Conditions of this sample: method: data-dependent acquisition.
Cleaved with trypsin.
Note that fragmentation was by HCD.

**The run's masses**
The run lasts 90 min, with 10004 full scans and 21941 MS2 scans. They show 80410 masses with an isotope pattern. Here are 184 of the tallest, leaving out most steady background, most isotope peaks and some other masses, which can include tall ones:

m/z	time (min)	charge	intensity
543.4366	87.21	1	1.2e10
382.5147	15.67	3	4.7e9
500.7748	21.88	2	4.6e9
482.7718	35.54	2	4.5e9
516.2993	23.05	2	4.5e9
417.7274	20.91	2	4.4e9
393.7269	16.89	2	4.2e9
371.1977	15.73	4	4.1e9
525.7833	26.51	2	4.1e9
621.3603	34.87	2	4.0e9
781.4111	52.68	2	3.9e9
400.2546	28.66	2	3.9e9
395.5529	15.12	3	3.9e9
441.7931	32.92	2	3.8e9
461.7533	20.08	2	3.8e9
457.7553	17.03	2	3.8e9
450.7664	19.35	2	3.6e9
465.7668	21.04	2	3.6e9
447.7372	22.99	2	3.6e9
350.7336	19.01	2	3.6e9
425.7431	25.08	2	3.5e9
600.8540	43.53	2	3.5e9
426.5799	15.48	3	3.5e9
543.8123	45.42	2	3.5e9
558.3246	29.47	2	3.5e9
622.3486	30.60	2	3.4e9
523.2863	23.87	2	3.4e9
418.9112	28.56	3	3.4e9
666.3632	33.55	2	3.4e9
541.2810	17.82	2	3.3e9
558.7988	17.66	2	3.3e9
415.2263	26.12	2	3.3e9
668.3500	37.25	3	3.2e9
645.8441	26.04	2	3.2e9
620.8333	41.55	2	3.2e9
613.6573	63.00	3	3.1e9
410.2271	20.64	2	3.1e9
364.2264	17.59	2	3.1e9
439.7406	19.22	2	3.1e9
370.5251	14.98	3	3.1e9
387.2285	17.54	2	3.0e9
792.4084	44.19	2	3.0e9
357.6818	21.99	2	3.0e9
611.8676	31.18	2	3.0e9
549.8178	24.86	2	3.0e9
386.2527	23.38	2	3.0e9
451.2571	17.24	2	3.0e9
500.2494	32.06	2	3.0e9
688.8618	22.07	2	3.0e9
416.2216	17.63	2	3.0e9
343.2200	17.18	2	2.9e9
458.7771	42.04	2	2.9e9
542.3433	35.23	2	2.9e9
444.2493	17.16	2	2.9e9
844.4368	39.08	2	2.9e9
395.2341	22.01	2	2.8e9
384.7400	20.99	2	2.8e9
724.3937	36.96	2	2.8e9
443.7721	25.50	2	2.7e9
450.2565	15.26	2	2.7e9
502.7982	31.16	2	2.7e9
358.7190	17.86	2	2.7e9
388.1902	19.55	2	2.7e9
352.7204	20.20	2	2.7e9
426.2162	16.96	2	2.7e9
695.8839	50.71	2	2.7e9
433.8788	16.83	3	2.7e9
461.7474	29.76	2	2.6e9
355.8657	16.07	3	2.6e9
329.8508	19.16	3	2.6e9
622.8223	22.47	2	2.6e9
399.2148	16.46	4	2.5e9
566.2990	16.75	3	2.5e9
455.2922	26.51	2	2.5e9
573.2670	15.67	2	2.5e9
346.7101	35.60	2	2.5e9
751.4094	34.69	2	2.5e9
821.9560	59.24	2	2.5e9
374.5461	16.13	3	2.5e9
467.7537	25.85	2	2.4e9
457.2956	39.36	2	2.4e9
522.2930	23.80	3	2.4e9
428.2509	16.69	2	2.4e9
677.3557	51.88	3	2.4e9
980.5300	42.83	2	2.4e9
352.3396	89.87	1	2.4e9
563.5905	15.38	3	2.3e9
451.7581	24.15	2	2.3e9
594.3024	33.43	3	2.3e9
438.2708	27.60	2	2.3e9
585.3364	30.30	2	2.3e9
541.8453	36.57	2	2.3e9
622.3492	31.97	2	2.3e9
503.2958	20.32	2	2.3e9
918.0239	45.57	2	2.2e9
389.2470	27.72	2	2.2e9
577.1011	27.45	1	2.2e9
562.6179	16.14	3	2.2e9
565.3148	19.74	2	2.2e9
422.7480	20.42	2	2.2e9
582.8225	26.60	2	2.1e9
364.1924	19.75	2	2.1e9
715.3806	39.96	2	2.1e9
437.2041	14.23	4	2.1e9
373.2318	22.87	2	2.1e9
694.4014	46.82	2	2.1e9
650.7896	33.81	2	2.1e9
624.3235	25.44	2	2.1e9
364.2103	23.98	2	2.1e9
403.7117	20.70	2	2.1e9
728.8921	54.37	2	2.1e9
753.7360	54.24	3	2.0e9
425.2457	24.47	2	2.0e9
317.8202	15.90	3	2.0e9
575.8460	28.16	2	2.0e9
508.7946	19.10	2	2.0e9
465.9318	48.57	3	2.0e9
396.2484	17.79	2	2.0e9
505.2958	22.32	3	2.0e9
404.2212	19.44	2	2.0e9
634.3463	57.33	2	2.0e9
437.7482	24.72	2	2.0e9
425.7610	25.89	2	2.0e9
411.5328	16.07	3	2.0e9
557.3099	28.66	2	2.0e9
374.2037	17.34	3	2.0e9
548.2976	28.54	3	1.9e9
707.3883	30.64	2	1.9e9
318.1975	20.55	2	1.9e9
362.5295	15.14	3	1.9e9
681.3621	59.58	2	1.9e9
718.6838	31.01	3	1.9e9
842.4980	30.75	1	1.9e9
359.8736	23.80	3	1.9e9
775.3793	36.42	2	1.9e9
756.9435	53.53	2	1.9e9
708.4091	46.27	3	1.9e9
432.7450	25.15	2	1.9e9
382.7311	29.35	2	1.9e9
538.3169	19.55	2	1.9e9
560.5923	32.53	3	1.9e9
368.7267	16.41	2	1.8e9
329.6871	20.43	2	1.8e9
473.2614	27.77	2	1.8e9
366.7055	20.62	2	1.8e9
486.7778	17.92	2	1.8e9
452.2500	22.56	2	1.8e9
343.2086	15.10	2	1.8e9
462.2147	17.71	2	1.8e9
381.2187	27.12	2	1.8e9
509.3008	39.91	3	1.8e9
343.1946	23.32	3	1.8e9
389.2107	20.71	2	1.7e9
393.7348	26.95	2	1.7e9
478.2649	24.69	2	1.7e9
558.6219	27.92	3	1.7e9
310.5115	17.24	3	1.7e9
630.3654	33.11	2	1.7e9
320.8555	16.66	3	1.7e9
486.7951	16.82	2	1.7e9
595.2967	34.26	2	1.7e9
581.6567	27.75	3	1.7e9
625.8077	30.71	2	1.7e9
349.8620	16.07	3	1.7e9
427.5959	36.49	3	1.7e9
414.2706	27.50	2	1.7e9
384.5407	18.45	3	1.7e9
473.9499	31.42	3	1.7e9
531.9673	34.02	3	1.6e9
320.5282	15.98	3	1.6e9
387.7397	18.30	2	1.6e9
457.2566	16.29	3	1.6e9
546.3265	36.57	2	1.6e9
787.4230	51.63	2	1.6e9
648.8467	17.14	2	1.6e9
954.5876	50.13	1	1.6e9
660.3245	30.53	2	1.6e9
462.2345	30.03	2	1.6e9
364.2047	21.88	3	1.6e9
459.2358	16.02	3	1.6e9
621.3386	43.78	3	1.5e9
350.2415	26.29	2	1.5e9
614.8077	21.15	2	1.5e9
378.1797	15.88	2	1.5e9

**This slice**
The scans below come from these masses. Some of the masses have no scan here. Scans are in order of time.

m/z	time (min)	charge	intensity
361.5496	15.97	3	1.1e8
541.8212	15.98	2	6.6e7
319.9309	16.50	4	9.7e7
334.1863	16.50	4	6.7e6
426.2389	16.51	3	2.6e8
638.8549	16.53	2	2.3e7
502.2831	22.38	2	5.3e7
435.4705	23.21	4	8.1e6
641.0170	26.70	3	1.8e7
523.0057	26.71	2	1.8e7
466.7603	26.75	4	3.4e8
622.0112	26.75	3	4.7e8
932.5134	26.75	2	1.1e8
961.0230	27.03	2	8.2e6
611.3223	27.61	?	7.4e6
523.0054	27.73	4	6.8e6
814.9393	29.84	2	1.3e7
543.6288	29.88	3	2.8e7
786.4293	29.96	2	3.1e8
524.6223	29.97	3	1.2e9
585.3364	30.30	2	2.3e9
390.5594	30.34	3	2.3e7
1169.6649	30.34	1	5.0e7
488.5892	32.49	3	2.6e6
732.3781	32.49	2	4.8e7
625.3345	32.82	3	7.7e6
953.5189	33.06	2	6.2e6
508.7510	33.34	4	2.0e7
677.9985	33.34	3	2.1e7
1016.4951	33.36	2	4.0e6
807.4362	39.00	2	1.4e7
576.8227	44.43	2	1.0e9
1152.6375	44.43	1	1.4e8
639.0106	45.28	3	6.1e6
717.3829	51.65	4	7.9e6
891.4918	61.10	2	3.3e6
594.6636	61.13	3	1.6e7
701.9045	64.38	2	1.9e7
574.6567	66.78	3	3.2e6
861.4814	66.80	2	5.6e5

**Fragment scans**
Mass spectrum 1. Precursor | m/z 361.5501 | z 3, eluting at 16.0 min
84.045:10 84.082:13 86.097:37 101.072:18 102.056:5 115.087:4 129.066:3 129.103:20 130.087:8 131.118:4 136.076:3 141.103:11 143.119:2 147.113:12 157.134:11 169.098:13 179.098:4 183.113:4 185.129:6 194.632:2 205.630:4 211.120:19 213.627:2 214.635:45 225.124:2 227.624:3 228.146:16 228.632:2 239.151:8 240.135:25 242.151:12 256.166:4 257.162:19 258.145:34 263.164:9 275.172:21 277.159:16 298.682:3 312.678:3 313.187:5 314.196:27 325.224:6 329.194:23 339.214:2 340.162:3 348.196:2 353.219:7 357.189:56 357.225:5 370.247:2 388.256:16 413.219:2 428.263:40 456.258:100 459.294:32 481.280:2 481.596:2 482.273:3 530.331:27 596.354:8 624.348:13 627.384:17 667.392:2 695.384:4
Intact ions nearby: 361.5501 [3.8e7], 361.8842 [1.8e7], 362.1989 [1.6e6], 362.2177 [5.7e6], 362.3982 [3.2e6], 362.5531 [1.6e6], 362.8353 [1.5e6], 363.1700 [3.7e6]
Call: AREVPAAIQK - almost certain, 99%
Marked peaks: 147.113 = y1, 275.172 = y2, 388.256 = y3, 194.632 = y3^2, 459.294 = y4, 530.331 = y5, 627.384 = y6, 314.196 = y6^2, 228.146 = b2, 357.189 = b3, 179.098 = b3^2, 456.258 = b4, 228.632 = b4^2, 277.159 = b5^2, 624.348 = b6, 312.678 = b6^2, 695.384 = b7, 348.196 = b7^2, 129.103 = y1-H2O, 130.087 = y1-NH3, 257.162 = y2-H2O, 258.145 = y2-NH3, 370.247 = y3-H2O, 211.120 = b2-NH3, 340.162 = b3-NH3, 329.194 = a3, 428.263 = a4, 596.354 = a6, 667.392 = a7, 141.103 = PA-CO internal, 157.134 = AI-CO internal, 169.098 = PA internal, 185.129 = AI internal, 240.135 = PAA internal, 242.151 = IQ internal, 256.166 = AAI internal, 313.187 = AIQ internal, 353.219 = PAAI internal, 481.280 = PAAIQ internal, 482.273 = REVP internal, 84.045 = immonium E-H2O, 84.082 = immonium K-NH3, 86.097 = immonium L/I, 101.072 = immonium Q, 102.056 = immonium E

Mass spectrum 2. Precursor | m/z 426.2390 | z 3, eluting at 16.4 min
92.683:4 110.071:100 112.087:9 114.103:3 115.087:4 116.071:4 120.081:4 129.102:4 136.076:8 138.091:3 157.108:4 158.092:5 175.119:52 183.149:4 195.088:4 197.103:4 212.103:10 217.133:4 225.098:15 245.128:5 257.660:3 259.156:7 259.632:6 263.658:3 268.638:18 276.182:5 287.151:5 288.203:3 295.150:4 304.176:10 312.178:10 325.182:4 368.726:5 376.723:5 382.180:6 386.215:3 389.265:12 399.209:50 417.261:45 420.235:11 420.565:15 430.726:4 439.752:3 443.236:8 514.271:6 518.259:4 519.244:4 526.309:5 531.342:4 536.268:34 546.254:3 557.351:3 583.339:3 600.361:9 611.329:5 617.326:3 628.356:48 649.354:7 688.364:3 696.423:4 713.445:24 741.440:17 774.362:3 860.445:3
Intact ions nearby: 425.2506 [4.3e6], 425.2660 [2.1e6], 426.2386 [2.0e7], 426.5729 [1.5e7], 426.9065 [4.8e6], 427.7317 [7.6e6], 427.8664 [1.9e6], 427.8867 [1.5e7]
Call: RFLPNLHSHR - almost certain, 99%
Marked peaks: 175.119 = y1, 312.178 = y2, 399.209 = y3, 536.268 = y4, 268.638 = y4^2, 649.354 = y5, 325.182 = y5^2, 860.445 = y7, 430.726 = y7^2, 304.176 = b2, 417.261 = b3, 257.660 = b4^2, 628.356 = b5, 741.440 = b6, 439.752 = b7^2, 157.108 = y1-H2O, 158.092 = y1-NH3, 295.150 = y2-NH3, 382.180 = y3-NH3, 518.259 = y4-H2O, 519.244 = y4-NH3, 259.632 = y4-H2O^2, 287.151 = b2-NH3, 611.329 = b5-NH3, 276.182 = a2, 389.265 = a3, 600.361 = a5, 713.445 = a6, 420.235 = precursor-H2O^3, 420.565 = precursor-NH3^3, 197.103 = HS-CO internal, 212.103 = PN internal, 225.098 = HS internal, 110.071 = immonium H, 112.087 = immonium R-NH3, 120.081 = immonium F

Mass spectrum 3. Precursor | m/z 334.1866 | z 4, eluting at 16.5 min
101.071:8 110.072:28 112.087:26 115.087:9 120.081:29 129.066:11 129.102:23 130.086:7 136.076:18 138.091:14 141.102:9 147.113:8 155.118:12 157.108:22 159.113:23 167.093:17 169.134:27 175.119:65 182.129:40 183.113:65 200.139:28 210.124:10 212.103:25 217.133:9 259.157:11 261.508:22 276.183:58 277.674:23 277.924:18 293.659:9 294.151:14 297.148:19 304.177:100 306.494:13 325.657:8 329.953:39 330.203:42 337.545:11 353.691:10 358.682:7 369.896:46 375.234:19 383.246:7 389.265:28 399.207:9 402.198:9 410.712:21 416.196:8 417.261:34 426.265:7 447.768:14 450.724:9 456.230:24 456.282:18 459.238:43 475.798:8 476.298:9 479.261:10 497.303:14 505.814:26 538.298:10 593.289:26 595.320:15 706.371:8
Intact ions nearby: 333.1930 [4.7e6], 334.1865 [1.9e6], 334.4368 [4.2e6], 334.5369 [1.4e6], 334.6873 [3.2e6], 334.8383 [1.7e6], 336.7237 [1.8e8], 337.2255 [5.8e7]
Against scan 2, the neutral mass is about 57.02 Da heavier. The peaks in common include scan 2's b2, b3 and y1. Shifted by that mass, divided by the ion's charge: that scan's y3 to 456.230, y4 to 593.289, y4^2 to 297.148, y5 to 706.371, y5^2 to 353.691.
Call: RFLPNLHSH[Carbamidomethyl]R - about even, 55% or RFLPNLH[Carbamidomethyl]SHR - less likely, 20%
Localization is not certain.
Marked peaks, assuming the first: 175.119 = y1, 456.230 = y3, 593.289 = y4, 297.148 = y4^2, 706.371 = y5, 353.691 = y5^2, 410.712 = y6^2, 459.238 = y7^2, 306.494 = y7^3, 304.177 = b2, 417.261 = b3, 157.108 = y1-H2O, 402.198 = y6-NH3^2, 450.724 = y7-NH3^2, 276.183 = a2, 389.265 = a3, 110.072 = immonium H, 112.087 = immonium R-NH3, 120.081 = immonium F

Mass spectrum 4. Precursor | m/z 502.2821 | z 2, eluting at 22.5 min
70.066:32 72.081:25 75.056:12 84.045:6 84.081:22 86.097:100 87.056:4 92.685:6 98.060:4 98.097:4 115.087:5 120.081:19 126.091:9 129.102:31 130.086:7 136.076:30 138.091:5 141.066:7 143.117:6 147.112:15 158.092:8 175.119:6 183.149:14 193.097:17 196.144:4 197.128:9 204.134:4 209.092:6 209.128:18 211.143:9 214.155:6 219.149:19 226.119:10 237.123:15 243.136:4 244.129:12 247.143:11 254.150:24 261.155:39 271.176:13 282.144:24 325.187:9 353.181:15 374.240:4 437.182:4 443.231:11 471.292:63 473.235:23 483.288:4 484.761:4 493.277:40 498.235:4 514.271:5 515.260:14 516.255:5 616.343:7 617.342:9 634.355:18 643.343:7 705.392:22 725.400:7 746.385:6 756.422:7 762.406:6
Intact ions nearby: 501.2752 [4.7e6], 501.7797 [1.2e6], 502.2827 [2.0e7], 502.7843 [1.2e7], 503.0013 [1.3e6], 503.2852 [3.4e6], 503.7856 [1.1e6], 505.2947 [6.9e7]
Call: [Carbamidomethyl]-QLAYPINK - about even, 50%
Marked peaks: 147.112 = y1, 261.155 = y2, 374.240 = y3, 471.292 = y4, 634.355 = y5, 705.392 = y6, 129.102 = y1-H2O, 130.086 = y1-NH3, 244.129 = y2-NH3, 282.144 = b2-NH3, 353.181 = b3-NH3, 515.260 = b4-H2O, 725.400 = b6-H2O, 158.092 = a1, 271.176 = a2, 493.277 = precursor-H2O^2, 183.149 = PI-CO internal, 211.143 = PI internal, 325.187 = PIN internal, 70.066 = immonium P, 84.045 = immonium Q-NH3, 84.081 = immonium K-NH3, 86.097 = immonium L/I, 87.056 = immonium N, 136.076 = immonium Y

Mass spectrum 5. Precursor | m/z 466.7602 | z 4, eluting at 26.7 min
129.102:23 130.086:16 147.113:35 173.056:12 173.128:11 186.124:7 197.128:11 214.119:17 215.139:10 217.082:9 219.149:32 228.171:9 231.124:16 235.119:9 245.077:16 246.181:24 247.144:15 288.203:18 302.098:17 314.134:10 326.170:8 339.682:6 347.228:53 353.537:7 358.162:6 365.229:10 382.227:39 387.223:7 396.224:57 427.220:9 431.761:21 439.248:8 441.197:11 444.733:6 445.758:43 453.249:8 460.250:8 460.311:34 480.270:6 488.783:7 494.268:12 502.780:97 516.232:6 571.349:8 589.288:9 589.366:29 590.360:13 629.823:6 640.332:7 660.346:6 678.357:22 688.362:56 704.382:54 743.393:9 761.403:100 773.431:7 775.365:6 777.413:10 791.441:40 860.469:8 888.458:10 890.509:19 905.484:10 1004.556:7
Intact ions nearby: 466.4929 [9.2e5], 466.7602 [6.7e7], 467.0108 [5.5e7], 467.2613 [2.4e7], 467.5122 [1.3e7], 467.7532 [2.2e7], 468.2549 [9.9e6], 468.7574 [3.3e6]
Call: VKHPSEIVNVGDEITVK - almost certain, 99%
Marked peaks: 147.113 = y1, 246.181 = y2, 347.228 = y3, 460.311 = y4, 704.382 = y6, 761.403 = y7, 860.469 = y8, 228.171 = b2, 365.229 = b3, 678.357 = b6, 339.682 = b6^2, 791.441 = b7, 396.224 = b7^2, 890.509 = b8, 445.758 = b8^2, 1004.556 = b9, 502.780 = b9^2, 129.102 = y1-H2O, 130.086 = y1-NH3, 571.349 = y5-H2O, 743.393 = y7-H2O, 660.346 = b6-H2O, 773.431 = b7-H2O, 387.223 = b7-H2O^2, 494.268 = b9-NH3^2, 629.823 = b12-NH3^2, 173.056 = GD internal, 186.124 = VN-CO internal, 197.128 = IT-H2O internal, 214.119 = VN internal, 215.139 = IT internal, 217.082 = SE internal, 235.119 = HP internal, 245.077 = DE internal, 302.098 = GDE internal, 314.134 = PSE internal, 358.162 = DEI internal, 427.220 = PSEI internal, 640.332 = PSEIVN internal

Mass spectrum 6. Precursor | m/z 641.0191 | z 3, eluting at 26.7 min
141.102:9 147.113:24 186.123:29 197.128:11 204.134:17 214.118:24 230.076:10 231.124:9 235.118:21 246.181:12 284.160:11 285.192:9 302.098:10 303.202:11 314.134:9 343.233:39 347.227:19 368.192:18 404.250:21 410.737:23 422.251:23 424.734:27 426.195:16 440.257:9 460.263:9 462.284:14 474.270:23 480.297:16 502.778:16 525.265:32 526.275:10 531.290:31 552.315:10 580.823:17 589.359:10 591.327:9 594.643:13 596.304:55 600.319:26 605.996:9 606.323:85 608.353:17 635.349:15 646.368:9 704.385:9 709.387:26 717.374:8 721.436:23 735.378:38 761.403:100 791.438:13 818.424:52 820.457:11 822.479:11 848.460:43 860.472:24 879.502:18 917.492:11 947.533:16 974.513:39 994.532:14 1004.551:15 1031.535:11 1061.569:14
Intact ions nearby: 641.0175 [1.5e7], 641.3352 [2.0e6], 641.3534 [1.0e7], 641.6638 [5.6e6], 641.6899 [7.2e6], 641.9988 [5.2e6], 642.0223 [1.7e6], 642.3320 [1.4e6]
Compared with scan 5, this peptide measures about 57.02 Da heavier. Recurring here: scan 5's y1, y2, y3, y6, y7 and y8. Moved by the same mass, divided by the ion's charge: that scan's b2 to 285.192, b3 to 422.251, b6 to 735.378, b6^2 to 368.192, b7 to 848.460.
Call: [Carbamidomethyl]-VKHPSEIVNVGDEITVK - about even, 55% or VK[Carbamidomethyl]HPSEIVNVGDEITVK - less likely, 15%
Localization is not certain.
Marked peaks, assuming the first: 147.113 = y1, 246.181 = y2, 347.227 = y3, 589.359 = y5, 704.385 = y6, 761.403 = y7, 860.472 = y8, 974.513 = y9, 285.192 = b2, 422.251 = b3, 735.378 = b6, 368.192 = b6^2, 848.460 = b7, 424.734 = b7^2, 947.533 = b8, 474.270 = b8^2, 1061.569 = b9, 531.290 = b9^2, 580.823 = b10^2, 717.374 = b6-H2O, 186.123 = VN-CO internal, 214.118 = VN internal, 235.118 = HP internal, 302.098 = GDE internal, 314.134 = PSE internal

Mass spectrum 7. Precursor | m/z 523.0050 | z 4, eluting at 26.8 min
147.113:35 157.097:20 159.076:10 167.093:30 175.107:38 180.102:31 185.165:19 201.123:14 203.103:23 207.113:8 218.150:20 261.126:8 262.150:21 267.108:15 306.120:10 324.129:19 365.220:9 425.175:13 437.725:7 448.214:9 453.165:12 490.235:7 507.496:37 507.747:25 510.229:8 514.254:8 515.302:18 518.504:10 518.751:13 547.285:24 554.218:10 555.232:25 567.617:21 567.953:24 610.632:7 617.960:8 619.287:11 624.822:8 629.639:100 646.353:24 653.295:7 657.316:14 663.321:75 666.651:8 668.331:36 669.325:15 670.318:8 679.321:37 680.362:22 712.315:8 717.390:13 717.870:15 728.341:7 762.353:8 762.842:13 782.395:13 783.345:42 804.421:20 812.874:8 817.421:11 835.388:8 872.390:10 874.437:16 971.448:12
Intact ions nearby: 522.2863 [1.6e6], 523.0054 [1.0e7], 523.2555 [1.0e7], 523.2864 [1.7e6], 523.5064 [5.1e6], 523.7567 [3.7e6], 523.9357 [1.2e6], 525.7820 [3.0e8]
Call: TTGEHEVSFQVH[Carbamidomethyl]SEVFAK - more likely than not, 75%
Marked peaks: 147.113 = y1, 218.150 = y2, 365.220 = y3, 680.362 = y6, 874.437 = y7, 437.725 = y7^2, 624.822 = y10^2, 717.870 = y12^2, 782.395 = y13^2, 567.617 = y14^3, 610.632 = y15^3, 629.639 = y16^3, 663.321 = y17^3, 203.103 = b2, 201.123 = y2-NH3, 175.107 = a2, 518.504 = precursor-H2O^4, 518.751 = precursor-NH3^4, 159.076 = TG internal, 267.108 = EH internal, 306.120 = GEH-H2O internal, 324.129 = GEH internal, 425.175 = TGEH internal, 510.229 = VH[Carbamidomethyl]SE internal, 567.953 = y14^3 isotope

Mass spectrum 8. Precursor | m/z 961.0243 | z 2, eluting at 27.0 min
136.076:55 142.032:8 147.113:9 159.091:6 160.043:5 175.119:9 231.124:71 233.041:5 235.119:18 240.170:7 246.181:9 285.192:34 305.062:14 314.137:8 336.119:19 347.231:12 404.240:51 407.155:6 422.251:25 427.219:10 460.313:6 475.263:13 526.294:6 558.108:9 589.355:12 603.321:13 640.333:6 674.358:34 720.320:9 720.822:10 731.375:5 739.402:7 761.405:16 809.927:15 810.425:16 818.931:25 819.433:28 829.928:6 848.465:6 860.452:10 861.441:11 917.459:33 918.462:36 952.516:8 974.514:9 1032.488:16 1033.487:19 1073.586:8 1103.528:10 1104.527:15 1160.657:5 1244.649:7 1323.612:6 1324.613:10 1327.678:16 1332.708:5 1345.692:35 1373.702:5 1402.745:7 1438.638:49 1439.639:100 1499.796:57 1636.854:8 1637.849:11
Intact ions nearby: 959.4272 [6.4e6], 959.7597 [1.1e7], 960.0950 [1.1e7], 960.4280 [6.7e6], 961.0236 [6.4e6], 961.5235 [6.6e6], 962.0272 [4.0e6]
Against scan 5, the neutral mass is about 57.02 Da heavier. Recurring here: scan 5's y1, y2, y3, y4 and y7. Moved by the same mass: scan 5's b2 to 285.192, b3 to 422.251, b7 to 848.465.
Call: VK[Carbamidomethyl]HPSEIVNVGDEITVK - about even, 55% or [Carbamidomethyl]-VKHPSEIVNVGDEITVK - less likely, 15%
Localization is not certain.
Marked peaks, assuming the first: 147.113 = y1, 246.181 = y2, 347.231 = y3, 460.313 = y4, 589.355 = y5, 761.405 = y7, 974.514 = y9, 1073.586 = y10, 1402.745 = y13, 1499.796 = y14, 1636.854 = y15, 818.931 = y15^2, 285.192 = b2, 422.251 = b3, 848.465 = b7, 731.375 = b13^2, 809.927 = y15-H2O^2, 810.425 = y15-NH3^2, 404.240 = b3-H2O, 829.928 = b15-NH3^2, 952.516 = precursor-NH3^2, 314.137 = PSE internal, 427.219 = PSEI internal, 640.333 = PSEIVN internal, 819.433 = y15^2 isotope, 1637.849 = y15 isotope

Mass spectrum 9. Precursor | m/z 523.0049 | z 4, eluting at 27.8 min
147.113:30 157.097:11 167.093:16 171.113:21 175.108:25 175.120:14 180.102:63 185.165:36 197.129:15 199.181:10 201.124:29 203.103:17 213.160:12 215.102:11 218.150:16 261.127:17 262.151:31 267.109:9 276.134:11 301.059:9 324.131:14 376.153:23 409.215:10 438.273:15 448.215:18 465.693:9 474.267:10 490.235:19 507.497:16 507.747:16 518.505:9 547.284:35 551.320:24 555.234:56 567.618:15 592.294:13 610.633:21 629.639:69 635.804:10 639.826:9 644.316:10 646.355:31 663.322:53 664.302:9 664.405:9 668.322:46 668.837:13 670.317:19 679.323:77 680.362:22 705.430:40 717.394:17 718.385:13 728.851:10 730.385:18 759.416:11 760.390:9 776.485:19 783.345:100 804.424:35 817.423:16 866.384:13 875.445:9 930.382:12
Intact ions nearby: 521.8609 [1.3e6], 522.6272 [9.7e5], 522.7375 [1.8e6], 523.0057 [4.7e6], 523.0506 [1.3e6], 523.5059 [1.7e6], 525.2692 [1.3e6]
Call: TTGEH[Carbamidomethyl]EVSFQVHSEVFAK - less likely, 35% or TTGEHE[Carbamidomethyl]VSFQVHSEVFAK - less likely, 15% or TTGE[Carbamidomethyl]HEVSFQVHSEVFAK - less likely, 15% or [Carbamidomethyl]-TTGEHEVSFQVHSEVFAK - less likely, 5%
Localization is not certain.
Marked peaks, assuming the first: 147.113 = y1, 218.150 = y2, 680.362 = y6, 817.423 = y7, 409.215 = y7^2, 639.826 = y11^2, 567.618 = y14^3, 610.633 = y15^3, 629.639 = y16^3, 663.322 = y17^3, 203.103 = b2, 201.124 = y2-NH3, 175.108 = a2, 518.505 = precursor-H2O^4

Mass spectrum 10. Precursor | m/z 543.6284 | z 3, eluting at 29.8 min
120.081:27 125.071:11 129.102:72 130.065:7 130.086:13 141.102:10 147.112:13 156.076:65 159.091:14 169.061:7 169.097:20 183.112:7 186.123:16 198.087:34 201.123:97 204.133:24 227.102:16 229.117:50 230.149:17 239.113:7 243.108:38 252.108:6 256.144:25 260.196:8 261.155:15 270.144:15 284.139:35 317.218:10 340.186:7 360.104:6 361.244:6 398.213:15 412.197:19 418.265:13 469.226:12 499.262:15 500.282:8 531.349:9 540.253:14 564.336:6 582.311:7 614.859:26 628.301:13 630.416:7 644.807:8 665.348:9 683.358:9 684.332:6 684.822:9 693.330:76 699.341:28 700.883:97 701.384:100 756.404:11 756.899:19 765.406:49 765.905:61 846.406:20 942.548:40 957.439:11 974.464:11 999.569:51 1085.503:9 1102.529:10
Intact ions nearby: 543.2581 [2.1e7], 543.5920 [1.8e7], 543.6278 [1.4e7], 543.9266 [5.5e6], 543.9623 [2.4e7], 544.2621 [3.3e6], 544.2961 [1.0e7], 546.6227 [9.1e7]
Call: VEGDTKPE[Carbamidomethyl]LELTLK - less likely, 20% or VEGDTKPELE[Carbamidomethyl]LTLK - less likely, 10% or VEGDTK[Carbamidomethyl]PELELTLK - less likely, 10%
Localization is not certain.
Marked peaks, assuming the first: 147.112 = y1, 260.196 = y2, 361.244 = y3, 999.569 = y8, 564.336 = y9^2, 614.859 = y10^2, 700.883 = y12^2, 765.406 = y13^2, 229.117 = b2, 129.102 = y1-H2O, 130.086 = y1-NH3, 756.404 = y13-H2O^2, 201.123 = a2, 701.384 = y12^2 isotope, 756.899 = y13-H2O^2 isotope, 765.905 = y13^2 isotope

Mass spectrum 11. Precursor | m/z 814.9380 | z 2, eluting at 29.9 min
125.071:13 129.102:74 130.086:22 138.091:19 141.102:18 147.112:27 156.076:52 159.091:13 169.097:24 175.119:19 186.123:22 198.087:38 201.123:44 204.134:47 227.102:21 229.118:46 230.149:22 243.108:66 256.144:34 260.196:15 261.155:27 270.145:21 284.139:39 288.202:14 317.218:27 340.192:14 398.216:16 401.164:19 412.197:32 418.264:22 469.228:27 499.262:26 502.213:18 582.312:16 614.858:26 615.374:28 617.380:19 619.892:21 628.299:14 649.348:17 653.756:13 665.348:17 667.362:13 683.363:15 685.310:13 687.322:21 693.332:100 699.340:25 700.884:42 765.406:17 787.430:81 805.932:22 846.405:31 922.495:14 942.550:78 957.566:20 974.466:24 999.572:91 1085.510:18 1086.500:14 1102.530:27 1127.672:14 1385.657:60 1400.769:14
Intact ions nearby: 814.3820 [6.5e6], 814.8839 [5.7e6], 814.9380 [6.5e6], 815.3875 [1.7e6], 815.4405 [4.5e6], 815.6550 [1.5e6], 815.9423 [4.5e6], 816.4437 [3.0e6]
Call: VEGDTK[Carbamidomethyl]PELELTLK - less likely, 35% or VEGDTKPELE[Carbamidomethyl]LTLK - less likely, 10% or VEGDTKPE[Carbamidomethyl]LELTLK - less likely, 10% or VEGDTKPELELTLK[Carbamidomethyl] - less likely, 5%
Localization is not certain.
Marked peaks, assuming the first: 147.112 = y1, 260.196 = y2, 942.550 = y8, 1127.672 = y9, 614.858 = y10^2, 1400.769 = y12, 700.884 = y12^2, 765.406 = y13^2, 229.118 = b2, 401.164 = b4, 502.213 = b5, 687.322 = b6, 129.102 = y1-H2O, 130.086 = y1-NH3, 201.123 = a2, 805.932 = precursor-H2O^2, 469.228 = PELE internal, 582.312 = PELEL internal, 683.363 = PELELT internal

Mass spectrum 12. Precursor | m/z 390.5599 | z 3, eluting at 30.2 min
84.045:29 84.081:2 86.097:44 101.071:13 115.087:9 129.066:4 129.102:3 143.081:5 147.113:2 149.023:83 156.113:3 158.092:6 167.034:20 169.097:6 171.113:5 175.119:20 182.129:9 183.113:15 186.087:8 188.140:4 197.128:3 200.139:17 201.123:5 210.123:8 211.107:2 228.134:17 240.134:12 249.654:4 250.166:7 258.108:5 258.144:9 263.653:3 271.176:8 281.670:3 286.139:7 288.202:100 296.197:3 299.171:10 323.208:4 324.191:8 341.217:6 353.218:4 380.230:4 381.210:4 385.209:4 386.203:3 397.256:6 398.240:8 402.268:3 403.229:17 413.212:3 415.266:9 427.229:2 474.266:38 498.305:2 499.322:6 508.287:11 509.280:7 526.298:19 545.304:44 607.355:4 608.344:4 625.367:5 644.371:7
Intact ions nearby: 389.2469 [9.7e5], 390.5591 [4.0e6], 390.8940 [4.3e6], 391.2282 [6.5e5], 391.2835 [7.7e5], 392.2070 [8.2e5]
Call: QVIGQVAADLR - almost certain, 99%
Marked peaks: 175.119 = y1, 288.202 = y2, 403.229 = y3, 474.266 = y4, 545.304 = y5, 644.371 = y6, 228.134 = b2, 341.217 = b3, 398.240 = b4, 526.298 = b5, 625.367 = b6, 158.092 = y1-NH3, 271.176 = y2-NH3, 386.203 = y3-NH3, 210.123 = b2-H2O, 211.107 = b2-NH3, 323.208 = b3-H2O, 324.191 = b3-NH3, 380.230 = b4-H2O, 381.210 = b4-NH3, 508.287 = b5-H2O, 607.355 = b6-H2O, 608.344 = b6-NH3, 101.071 = a1, 200.139 = a2, 498.305 = a5, 115.087 = AA-CO internal, 143.081 = AA internal, 171.113 = IG internal, 186.087 = GQ internal, 258.108 = AAD internal, 299.171 = IGQ internal, 84.045 = immonium Q-NH3, 86.097 = immonium L/I

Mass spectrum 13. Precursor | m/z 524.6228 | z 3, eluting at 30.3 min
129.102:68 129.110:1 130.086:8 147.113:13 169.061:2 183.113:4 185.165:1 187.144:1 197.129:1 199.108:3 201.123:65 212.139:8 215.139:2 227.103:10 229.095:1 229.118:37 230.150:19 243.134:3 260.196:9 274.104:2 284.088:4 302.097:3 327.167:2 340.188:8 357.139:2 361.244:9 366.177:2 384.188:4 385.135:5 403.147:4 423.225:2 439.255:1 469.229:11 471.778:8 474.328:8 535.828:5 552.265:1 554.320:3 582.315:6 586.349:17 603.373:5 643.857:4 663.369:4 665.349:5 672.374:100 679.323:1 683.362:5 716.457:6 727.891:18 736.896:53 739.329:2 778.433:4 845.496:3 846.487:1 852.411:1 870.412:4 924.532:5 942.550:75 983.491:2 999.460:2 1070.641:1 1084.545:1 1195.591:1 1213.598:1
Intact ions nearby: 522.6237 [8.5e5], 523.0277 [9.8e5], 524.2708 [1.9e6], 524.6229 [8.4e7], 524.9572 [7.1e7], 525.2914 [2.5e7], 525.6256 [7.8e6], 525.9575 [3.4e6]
Call: VEGDTKPELELTLK - almost certain, 99%
Marked peaks: 147.113 = y1, 260.196 = y2, 361.244 = y3, 474.328 = y4, 603.373 = y5, 716.457 = y6, 845.496 = y7, 942.550 = y8, 471.778 = y8^2, 1070.641 = y9, 535.828 = y9^2, 586.349 = y10^2, 643.857 = y11^2, 672.374 = y12^2, 736.896 = y13^2, 229.118 = b2, 129.102 = y1-H2O, 130.086 = y1-NH3, 924.532 = y8-H2O, 663.369 = y12-H2O^2, 727.891 = y13-H2O^2, 201.123 = a2, 187.144 = LT-CO internal, 197.129 = LT-H2O internal, 199.108 = PE-CO internal, 212.139 = TK-H2O internal, 215.139 = LT internal, 227.103 = PE internal, 230.150 = TK internal, 243.134 = EL internal, 274.104 = GDT internal, 284.088 = EGD-H2O internal, 302.097 = EGD internal, 340.188 = PEL internal, 403.147 = EGDT internal, 469.229 = PELE internal, 582.315 = PELEL internal, 683.362 = PELELT internal

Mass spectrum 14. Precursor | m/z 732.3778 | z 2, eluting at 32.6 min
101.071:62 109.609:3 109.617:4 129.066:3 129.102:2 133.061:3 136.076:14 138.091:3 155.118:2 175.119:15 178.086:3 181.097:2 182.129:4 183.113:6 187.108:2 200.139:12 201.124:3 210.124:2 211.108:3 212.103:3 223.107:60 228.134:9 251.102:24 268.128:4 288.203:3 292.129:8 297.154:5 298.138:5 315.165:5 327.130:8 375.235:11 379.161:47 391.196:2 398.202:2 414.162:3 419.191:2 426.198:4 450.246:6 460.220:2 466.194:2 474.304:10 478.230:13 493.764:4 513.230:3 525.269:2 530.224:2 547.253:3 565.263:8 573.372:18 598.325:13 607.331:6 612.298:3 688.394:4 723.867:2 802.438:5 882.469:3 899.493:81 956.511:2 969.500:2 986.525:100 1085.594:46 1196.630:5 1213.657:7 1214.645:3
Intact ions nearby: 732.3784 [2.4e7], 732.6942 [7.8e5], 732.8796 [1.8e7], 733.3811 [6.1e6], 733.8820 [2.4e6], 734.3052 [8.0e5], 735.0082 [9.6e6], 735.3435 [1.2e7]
Call: SYQVSPNDVVSIR - almost certain, 99%
Marked peaks: 175.119 = y1, 288.203 = y2, 375.235 = y3, 474.304 = y4, 573.372 = y5, 688.394 = y6, 802.438 = y7, 899.493 = y8, 450.246 = y8^2, 986.525 = y9, 493.764 = y9^2, 1085.594 = y10, 1213.657 = y11, 607.331 = y11^2, 251.102 = b2, 379.161 = b3, 478.230 = b4, 565.263 = b5, 882.469 = y8-NH3, 969.500 = y9-NH3, 1196.630 = y11-NH3, 598.325 = y11-H2O^2, 460.220 = b4-H2O, 547.253 = b5-H2O, 223.107 = a2, 723.867 = precursor-NH3^2, 183.113 = SI-H2O internal, 187.108 = VS internal, 200.139 = QV-CO internal, 201.124 = SI internal, 212.103 = PN internal, 228.134 = QV internal, 292.129 = YQ internal, 297.154 = QVS-H2O internal, 315.165 = QVS internal, 327.130 = PND internal, 391.196 = YQV internal, 398.202 = VSPN internal, 414.162 = SPND internal, 426.198 = PNDV internal, 525.269 = PNDVV internal, 612.298 = PNDVVS internal, 101.071 = immonium Q, 136.076 = immonium Y

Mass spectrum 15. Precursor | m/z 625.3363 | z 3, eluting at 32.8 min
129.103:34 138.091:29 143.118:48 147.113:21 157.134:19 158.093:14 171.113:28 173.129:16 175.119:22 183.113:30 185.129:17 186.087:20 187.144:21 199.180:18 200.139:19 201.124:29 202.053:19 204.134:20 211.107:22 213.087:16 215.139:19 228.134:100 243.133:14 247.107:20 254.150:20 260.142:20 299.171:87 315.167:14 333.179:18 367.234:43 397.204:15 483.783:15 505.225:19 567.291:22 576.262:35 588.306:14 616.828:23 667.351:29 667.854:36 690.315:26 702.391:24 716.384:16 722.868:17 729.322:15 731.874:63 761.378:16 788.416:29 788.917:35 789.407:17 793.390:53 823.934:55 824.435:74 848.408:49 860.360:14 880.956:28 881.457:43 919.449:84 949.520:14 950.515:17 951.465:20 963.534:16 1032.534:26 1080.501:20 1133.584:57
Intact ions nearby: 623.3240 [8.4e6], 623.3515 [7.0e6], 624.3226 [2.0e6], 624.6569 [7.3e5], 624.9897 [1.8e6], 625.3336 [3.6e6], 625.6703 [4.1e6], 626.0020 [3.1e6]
Call: INALETVTIASK[Carbamidomethyl]AGDEGK - highly likely, 90%
Marked peaks: 147.113 = y1, 204.134 = y2, 333.179 = y3, 505.225 = y5, 576.262 = y6, 761.378 = y7, 848.408 = y8, 919.449 = y9, 1032.534 = y10, 1133.584 = y11, 567.291 = y11^2, 616.828 = y12^2, 667.351 = y13^2, 731.874 = y14^2, 788.416 = y15^2, 823.934 = y16^2, 880.956 = y17^2, 228.134 = b2, 299.171 = b3, 129.103 = y1-H2O, 315.167 = y3-H2O, 722.868 = y14-H2O^2, 211.107 = b2-NH3, 200.139 = a2, 157.134 = AL-CO internal, 158.093 = NA-CO internal, 173.129 = TV-CO internal, 183.113 = TV-H2O internal, 185.129 = AL internal, 186.087 = NA internal, 187.144 = TI-CO internal, 201.124 = TV internal, 215.139 = TI internal, 243.133 = LE internal, 667.854 = y13^2 isotope, 788.917 = y15^2 isotope, 824.435 = y16^2 isotope, 881.457 = y17^2 isotope

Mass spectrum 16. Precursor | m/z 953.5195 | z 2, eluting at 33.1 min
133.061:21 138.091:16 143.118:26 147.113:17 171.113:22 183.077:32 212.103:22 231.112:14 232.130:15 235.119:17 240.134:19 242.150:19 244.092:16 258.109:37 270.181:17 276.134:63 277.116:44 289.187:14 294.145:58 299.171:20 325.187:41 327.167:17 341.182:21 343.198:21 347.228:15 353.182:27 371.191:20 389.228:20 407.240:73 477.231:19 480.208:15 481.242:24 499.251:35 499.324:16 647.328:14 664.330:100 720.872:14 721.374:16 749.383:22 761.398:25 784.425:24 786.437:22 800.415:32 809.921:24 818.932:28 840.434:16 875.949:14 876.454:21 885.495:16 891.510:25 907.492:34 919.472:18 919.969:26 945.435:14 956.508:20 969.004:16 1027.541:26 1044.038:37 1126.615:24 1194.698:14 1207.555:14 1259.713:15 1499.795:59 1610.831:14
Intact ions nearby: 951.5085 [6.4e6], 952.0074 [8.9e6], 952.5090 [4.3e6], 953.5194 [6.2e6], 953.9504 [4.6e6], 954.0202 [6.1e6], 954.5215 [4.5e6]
Call: VK[Acetyl]HPSEIVNVGDEITVK - less likely, 35%
Marked peaks: 147.113 = y1, 347.228 = y3, 761.398 = y7, 1499.795 = y14, 818.932 = y15^2, 270.181 = b2, 407.240 = b3, 956.508 = y9-H2O, 809.921 = y15-H2O^2, 389.228 = b3-H2O, 143.118 = immonium K(ac)

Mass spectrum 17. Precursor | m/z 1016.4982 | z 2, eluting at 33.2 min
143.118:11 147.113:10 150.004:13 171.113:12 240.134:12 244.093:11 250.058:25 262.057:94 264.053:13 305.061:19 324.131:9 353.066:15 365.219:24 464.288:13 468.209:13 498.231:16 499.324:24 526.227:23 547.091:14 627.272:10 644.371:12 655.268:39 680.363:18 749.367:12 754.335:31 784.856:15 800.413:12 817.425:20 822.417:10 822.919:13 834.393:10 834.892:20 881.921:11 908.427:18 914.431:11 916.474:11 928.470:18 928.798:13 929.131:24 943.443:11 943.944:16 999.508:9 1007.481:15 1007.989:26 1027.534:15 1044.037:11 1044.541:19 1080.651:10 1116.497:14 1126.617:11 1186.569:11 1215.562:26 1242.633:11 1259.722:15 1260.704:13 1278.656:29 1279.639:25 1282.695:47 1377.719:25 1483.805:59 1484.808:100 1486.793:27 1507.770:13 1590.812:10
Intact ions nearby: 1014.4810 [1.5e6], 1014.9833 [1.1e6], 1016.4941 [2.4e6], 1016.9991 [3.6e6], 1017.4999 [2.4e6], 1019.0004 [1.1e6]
Call: TTGEHEVSFQVHSEVFAK - highly likely, 90%
Marked peaks: 147.113 = y1, 365.219 = y3, 464.288 = y4, 680.363 = y6, 817.425 = y7, 916.474 = y8, 1044.541 = y9, 1278.656 = y11, 1377.719 = y12, 822.417 = y14^2, 526.227 = b5, 655.268 = b6, 754.335 = b7, 1116.497 = b10, 1215.562 = b11, 784.856 = b14^2, 834.393 = b15^2, 943.443 = b17^2, 1027.534 = y9-NH3, 498.231 = a5, 627.272 = a6, 1007.481 = precursor-H2O^2, 1007.989 = precursor-NH3^2, 324.131 = GEH internal, 822.919 = y14^2 isotope, 834.892 = b15^2 isotope, 943.944 = b17^2 isotope

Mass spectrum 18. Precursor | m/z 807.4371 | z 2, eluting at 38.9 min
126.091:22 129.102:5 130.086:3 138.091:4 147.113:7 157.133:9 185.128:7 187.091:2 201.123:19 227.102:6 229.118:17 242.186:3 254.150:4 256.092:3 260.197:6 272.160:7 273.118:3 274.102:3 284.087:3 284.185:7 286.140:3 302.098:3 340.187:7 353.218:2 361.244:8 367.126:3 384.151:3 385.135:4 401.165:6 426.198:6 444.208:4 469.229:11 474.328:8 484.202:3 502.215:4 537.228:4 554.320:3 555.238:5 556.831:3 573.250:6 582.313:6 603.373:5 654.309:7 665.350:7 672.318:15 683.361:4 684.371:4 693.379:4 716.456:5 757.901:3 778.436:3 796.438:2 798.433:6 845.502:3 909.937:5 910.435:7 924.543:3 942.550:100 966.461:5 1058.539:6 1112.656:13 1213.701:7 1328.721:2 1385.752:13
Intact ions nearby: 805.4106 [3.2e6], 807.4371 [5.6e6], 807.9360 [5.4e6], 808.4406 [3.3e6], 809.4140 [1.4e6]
Compared with scan 13, this peptide measures about 42.01 Da heavier. The peaks in common include scan 13's y1, y2, y3, y4, y5, y6, y7 and y8. Shifted by that mass, divided by the ion's charge: scan 13's y9 to 1112.656, y9^2 to 556.831, y12^2 to 693.379, y13^2 to 757.901.
Call: VEGDTK[Acetyl]PELELTLK - highly likely, 90%
Marked peaks: 147.113 = y1, 260.197 = y2, 361.244 = y3, 474.328 = y4, 603.373 = y5, 716.456 = y6, 845.502 = y7, 942.550 = y8, 1112.656 = y9, 556.831 = y9^2, 1213.701 = y10, 1328.721 = y11, 1385.752 = y12, 693.379 = y12^2, 757.901 = y13^2, 229.118 = b2, 286.140 = b3, 401.165 = b4, 502.215 = b5, 672.318 = b6, 129.102 = y1-H2O, 130.086 = y1-NH3, 242.186 = y2-H2O, 924.543 = y8-H2O, 684.371 = y12-H2O^2, 484.202 = b5-H2O, 654.309 = b6-H2O, 201.123 = a2, 798.433 = precursor-H2O^2, 227.102 = PE internal, 254.150 = TK[Acetyl]-H2O internal, 256.092 = GDT-H2O internal, 272.160 = TK[Acetyl] internal, 274.102 = GDT internal, 284.087 = EGD-H2O internal, 302.098 = EGD internal, 340.187 = PEL internal, 444.208 = GDTK[Acetyl] internal, 469.229 = PELE internal, 582.313 = PELEL internal, 683.361 = PELELT internal, 126.091 = immonium K(ac)-NH3

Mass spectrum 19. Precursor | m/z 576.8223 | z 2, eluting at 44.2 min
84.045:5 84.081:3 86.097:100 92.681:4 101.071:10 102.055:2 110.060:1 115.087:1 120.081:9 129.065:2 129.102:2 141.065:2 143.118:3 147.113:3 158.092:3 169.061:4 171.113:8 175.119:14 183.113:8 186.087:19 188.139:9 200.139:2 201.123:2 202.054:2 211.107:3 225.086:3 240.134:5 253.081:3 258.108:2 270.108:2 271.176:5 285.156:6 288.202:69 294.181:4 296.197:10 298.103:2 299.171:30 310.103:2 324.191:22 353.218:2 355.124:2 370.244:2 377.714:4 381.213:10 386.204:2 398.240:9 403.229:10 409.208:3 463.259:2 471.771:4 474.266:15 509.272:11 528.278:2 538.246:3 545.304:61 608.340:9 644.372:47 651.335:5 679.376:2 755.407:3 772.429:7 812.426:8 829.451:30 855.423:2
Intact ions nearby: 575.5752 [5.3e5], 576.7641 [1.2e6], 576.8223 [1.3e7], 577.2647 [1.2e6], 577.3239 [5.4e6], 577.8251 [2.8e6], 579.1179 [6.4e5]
Relative to scan 12, this peptide measures about 17.03 Da lighter. The peaks in common include that scan's y1, y2, y3, y4, y5 and y6. Shifted by that mass: that scan's b2 to 211.107, b3 to 324.191, b4 to 381.213, b5 to 509.272, b6 to 608.340.
Call: [Gln->pyro-Glu]-QVIGQVAADLR - almost certain, 99%
Marked peaks: 175.119 = y1, 288.202 = y2, 403.229 = y3, 474.266 = y4, 545.304 = y5, 644.372 = y6, 772.429 = y7, 829.451 = y8, 471.771 = y9^2, 211.107 = b2, 324.191 = b3, 381.213 = b4, 509.272 = b5, 608.340 = b6, 679.376 = b7, 158.092 = y1-NH3, 271.176 = y2-NH3, 386.204 = y3-NH3, 528.278 = y5-NH3, 755.407 = y7-NH3, 377.714 = y7-H2O^2, 812.426 = y8-NH3, 463.259 = y9-NH3^2, 84.045 = a1, 183.113 = a2, 296.197 = a3, 353.218 = a4, 143.118 = IG-CO internal, 171.113 = IG internal, 186.087 = GQ internal, 258.108 = AAD internal, 285.156 = GQV internal, 299.171 = IGQ internal, 398.240 = VIGQ internal, 86.097 = immonium L/I, 101.071 = immonium Q

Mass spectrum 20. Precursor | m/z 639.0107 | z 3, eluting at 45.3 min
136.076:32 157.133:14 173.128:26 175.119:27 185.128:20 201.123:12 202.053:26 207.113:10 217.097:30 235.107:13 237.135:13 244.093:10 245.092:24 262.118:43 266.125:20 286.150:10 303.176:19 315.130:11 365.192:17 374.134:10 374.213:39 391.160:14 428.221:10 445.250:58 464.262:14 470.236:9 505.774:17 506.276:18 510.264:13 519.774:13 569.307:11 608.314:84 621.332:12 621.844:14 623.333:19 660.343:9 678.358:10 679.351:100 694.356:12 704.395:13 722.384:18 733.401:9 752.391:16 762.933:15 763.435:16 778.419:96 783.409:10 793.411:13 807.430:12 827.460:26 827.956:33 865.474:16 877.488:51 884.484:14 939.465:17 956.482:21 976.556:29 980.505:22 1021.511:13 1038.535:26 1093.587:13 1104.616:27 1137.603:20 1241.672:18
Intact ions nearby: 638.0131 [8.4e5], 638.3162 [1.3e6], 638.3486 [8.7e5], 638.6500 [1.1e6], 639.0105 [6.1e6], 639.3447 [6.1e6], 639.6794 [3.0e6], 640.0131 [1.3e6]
Call: FNEALVHQVVVAYAAGAR - almost certain, 99%
Marked peaks: 175.119 = y1, 303.176 = y3, 374.213 = y4, 445.250 = y5, 608.314 = y6, 679.351 = y7, 778.419 = y8, 877.488 = y9, 976.556 = y10, 1104.616 = y11, 1241.672 = y12, 762.933 = y15^2, 827.460 = y16^2, 884.484 = y17^2, 262.118 = b2, 391.160 = b3, 939.465 = b8, 470.236 = b8^2, 1038.535 = b9, 519.774 = b9^2, 1137.603 = b10, 569.307 = b10^2, 286.150 = y3-NH3, 428.221 = y5-NH3, 245.092 = b2-NH3, 374.134 = b3-NH3, 1021.511 = b9-NH3, 157.133 = AL-CO internal, 185.128 = AL internal, 207.113 = AY-CO internal, 235.107 = AY internal, 237.135 = VH internal, 244.093 = NE internal, 266.125 = HQ internal, 315.130 = NEA internal, 365.192 = VHQ internal, 464.262 = VHQV internal, 136.076 = immonium Y, 763.435 = y15^2 isotope, 827.956 = y16^2 isotope

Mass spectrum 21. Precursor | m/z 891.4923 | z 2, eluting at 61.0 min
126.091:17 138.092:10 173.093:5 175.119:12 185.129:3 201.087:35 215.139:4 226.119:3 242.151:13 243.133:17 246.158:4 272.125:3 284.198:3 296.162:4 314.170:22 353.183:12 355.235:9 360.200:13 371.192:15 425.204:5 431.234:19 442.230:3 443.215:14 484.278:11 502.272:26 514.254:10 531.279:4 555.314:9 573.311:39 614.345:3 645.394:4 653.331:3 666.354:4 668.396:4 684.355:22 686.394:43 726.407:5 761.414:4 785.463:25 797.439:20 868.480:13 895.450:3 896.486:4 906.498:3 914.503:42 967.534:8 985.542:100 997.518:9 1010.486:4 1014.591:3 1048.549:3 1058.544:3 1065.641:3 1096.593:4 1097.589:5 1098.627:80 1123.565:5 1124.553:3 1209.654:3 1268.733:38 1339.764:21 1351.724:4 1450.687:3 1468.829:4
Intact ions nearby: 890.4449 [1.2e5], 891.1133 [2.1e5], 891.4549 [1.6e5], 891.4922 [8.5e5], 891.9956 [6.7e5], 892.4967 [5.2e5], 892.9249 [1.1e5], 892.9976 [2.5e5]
Call: AELEAK[Acetyl]LAEVLAAANAR - highly likely, 90%
Marked peaks: 175.119 = y1, 246.158 = y2, 360.200 = y3, 431.234 = y4, 502.272 = y5, 573.311 = y6, 686.394 = y7, 785.463 = y8, 914.503 = y9, 985.542 = y10, 1098.627 = y11, 1268.733 = y12, 1339.764 = y13, 1468.829 = y14, 201.087 = b2, 314.170 = b3, 443.215 = b4, 514.254 = b5, 684.355 = b6, 797.439 = b7, 868.480 = b8, 997.518 = b9, 1096.593 = b10, 1209.654 = b11, 896.486 = y9-H2O, 967.534 = y10-H2O, 484.278 = y10-H2O^2, 726.407 = y14-NH3^2, 296.162 = b3-H2O, 425.204 = b4-H2O, 666.354 = b6-H2O, 173.093 = a2, 185.129 = LA internal, 215.139 = EL-CO internal, 242.151 = AK[Acetyl] internal, 243.133 = EL internal, 284.198 = K[Acetyl]L internal, 353.183 = EAK[Acetyl]-H2O internal, 355.235 = AK[Acetyl]L internal, 371.192 = EAK[Acetyl] internal, 126.091 = immonium K(ac)-NH3, 1097.589 = b10 isotope

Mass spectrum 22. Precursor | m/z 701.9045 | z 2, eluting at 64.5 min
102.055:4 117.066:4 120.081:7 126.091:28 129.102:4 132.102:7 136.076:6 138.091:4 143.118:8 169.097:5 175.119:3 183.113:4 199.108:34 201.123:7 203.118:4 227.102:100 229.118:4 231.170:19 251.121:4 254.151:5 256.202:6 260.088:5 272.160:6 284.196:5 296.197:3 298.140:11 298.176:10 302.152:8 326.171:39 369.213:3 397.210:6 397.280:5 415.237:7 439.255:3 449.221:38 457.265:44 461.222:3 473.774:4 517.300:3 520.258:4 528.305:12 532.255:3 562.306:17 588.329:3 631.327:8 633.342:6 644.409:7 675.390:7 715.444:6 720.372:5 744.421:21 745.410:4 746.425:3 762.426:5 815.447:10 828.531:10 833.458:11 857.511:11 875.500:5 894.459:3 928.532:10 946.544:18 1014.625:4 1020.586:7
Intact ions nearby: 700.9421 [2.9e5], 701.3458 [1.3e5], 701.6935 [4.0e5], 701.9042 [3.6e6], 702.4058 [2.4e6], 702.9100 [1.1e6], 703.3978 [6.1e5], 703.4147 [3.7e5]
Call: FMK[Acetyl]IISLAPEVL - highly likely, 85%
Marked peaks: 132.102 = y1, 231.170 = y2, 457.265 = y4, 528.305 = y5, 449.221 = b3, 562.306 = b4, 675.390 = b5, 762.426 = b6, 875.500 = b7, 946.544 = b8, 473.774 = b8^2, 439.255 = y4-H2O, 928.532 = b8-H2O, 251.121 = a2, 254.151 = SLA-H2O internal, 272.160 = SLA internal, 298.140 = APE internal, 326.171 = PEV internal, 369.213 = SLAP internal, 397.210 = APEV internal, 397.280 = K[Acetyl]II internal, 415.237 = MK[Acetyl]I internal, 102.055 = immonium E, 120.081 = immonium F, 126.091 = immonium K(ac)-NH3, 143.118 = immonium K(ac)

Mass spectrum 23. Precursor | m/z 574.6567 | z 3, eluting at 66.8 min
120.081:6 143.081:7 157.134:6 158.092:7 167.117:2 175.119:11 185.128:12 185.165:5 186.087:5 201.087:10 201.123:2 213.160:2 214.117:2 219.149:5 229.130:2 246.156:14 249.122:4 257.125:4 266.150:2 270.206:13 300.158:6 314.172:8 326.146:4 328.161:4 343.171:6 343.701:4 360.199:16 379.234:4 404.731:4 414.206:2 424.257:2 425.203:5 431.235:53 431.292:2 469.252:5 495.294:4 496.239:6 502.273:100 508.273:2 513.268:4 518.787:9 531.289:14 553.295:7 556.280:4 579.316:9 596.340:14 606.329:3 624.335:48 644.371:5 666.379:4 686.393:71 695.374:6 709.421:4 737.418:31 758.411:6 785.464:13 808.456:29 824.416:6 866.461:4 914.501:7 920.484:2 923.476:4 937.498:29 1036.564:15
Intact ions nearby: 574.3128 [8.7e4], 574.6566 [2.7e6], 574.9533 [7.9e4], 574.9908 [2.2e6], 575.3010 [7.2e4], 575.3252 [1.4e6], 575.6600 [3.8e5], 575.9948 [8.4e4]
Relative to scan 21, the neutral mass is about 60.02 Da lighter. The peaks in common include that scan's y1, y2, y3, y4, y5, y7, y8 and y9. Shifted by that mass: scan 21's b6 to 624.335, b7 to 737.418, b8 to 808.456, b9 to 937.498, b10 to 1036.564.
Call: AELE[Dehydrated]AKLAEVLAAANAR - highly likely, 85%
Marked peaks: 175.119 = y1, 246.156 = y2, 360.199 = y3, 431.235 = y4, 502.273 = y5, 686.393 = y7, 343.701 = y7^2, 785.464 = y8, 914.501 = y9, 201.087 = b2, 314.172 = b3, 425.203 = b4, 496.239 = b5, 624.335 = b6, 737.418 = b7, 808.456 = b8, 404.731 = b8^2, 937.498 = b9, 469.252 = b9^2, 1036.564 = b10, 518.787 = b10^2, 158.092 = y1-NH3, 229.130 = y2-NH3, 343.171 = y3-NH3, 414.206 = y4-NH3, 556.280 = y6-NH3, 606.329 = b6-H2O, 596.340 = a6, 709.421 = a7, 143.081 = AA internal, 157.134 = LA-CO internal, 185.128 = LA internal, 185.165 = VL-CO internal, 186.087 = AN internal, 213.160 = VL internal, 214.117 = AAA internal, 257.125 = AAN internal, 300.158 = AEV internal, 328.161 = AAAN internal, 424.257 = LE[Dehydrated]AK internal

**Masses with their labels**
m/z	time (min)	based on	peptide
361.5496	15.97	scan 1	AREVPAAIQK
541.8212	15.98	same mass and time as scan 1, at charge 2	AREVPAAIQK
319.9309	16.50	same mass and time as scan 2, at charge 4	RFLPNLHSHR
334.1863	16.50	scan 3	RFLPNLHSH[Carbamidomethyl]R (uncertain)
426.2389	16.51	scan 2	RFLPNLHSHR
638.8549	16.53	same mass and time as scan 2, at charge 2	RFLPNLHSHR
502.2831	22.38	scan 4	[Carbamidomethyl]-QLAYPINK (uncertain)
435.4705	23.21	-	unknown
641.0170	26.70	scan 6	[Carbamidomethyl]-VKHPSEIVNVGDEITVK (uncertain)
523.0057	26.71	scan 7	TTGEHEVSFQVH[Carbamidomethyl]SEVFAK (uncertain)
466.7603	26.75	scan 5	VKHPSEIVNVGDEITVK
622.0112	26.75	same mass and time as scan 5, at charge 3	VKHPSEIVNVGDEITVK
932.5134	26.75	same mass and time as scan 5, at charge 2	VKHPSEIVNVGDEITVK
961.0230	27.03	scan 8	VK[Carbamidomethyl]HPSEIVNVGDEITVK (uncertain)
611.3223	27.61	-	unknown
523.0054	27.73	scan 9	TTGEH[Carbamidomethyl]EVSFQVHSEVFAK (only a guess)
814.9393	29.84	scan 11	VEGDTK[Carbamidomethyl]PELELTLK (only a guess)
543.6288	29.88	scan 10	VEGDTKPE[Carbamidomethyl]LELTLK (only a guess)
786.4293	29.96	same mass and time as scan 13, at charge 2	VEGDTKPELELTLK
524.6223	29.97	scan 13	VEGDTKPELELTLK
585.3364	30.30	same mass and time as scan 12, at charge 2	QVIGQVAADLR
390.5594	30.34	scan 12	QVIGQVAADLR
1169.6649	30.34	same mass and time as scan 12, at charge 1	QVIGQVAADLR
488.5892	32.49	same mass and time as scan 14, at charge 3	SYQVSPNDVVSIR
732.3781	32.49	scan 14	SYQVSPNDVVSIR
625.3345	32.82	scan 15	INALETVTIASK[Carbamidomethyl]AGDEGK
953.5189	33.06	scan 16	VK[Acetyl]HPSEIVNVGDEITVK (only a guess)
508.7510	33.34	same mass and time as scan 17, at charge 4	TTGEHEVSFQVHSEVFAK
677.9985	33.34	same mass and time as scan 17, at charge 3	TTGEHEVSFQVHSEVFAK
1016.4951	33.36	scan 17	TTGEHEVSFQVHSEVFAK
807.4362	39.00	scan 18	VEGDTK[Acetyl]PELELTLK
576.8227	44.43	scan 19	[Gln->pyro-Glu]-QVIGQVAADLR
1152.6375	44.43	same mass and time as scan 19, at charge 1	[Gln->pyro-Glu]-QVIGQVAADLR
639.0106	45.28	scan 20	FNEALVHQVVVAYAAGAR
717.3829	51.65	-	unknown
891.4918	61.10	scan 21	AELEAK[Acetyl]LAEVLAAANAR
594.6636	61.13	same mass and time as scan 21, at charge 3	AELEAK[Acetyl]LAEVLAAANAR
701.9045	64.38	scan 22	FMK[Acetyl]IISLAPEVL
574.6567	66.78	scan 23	AELE[Dehydrated]AKLAEVLAAANAR
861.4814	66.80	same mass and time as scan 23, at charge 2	AELE[Dehydrated]AKLAEVLAAANAR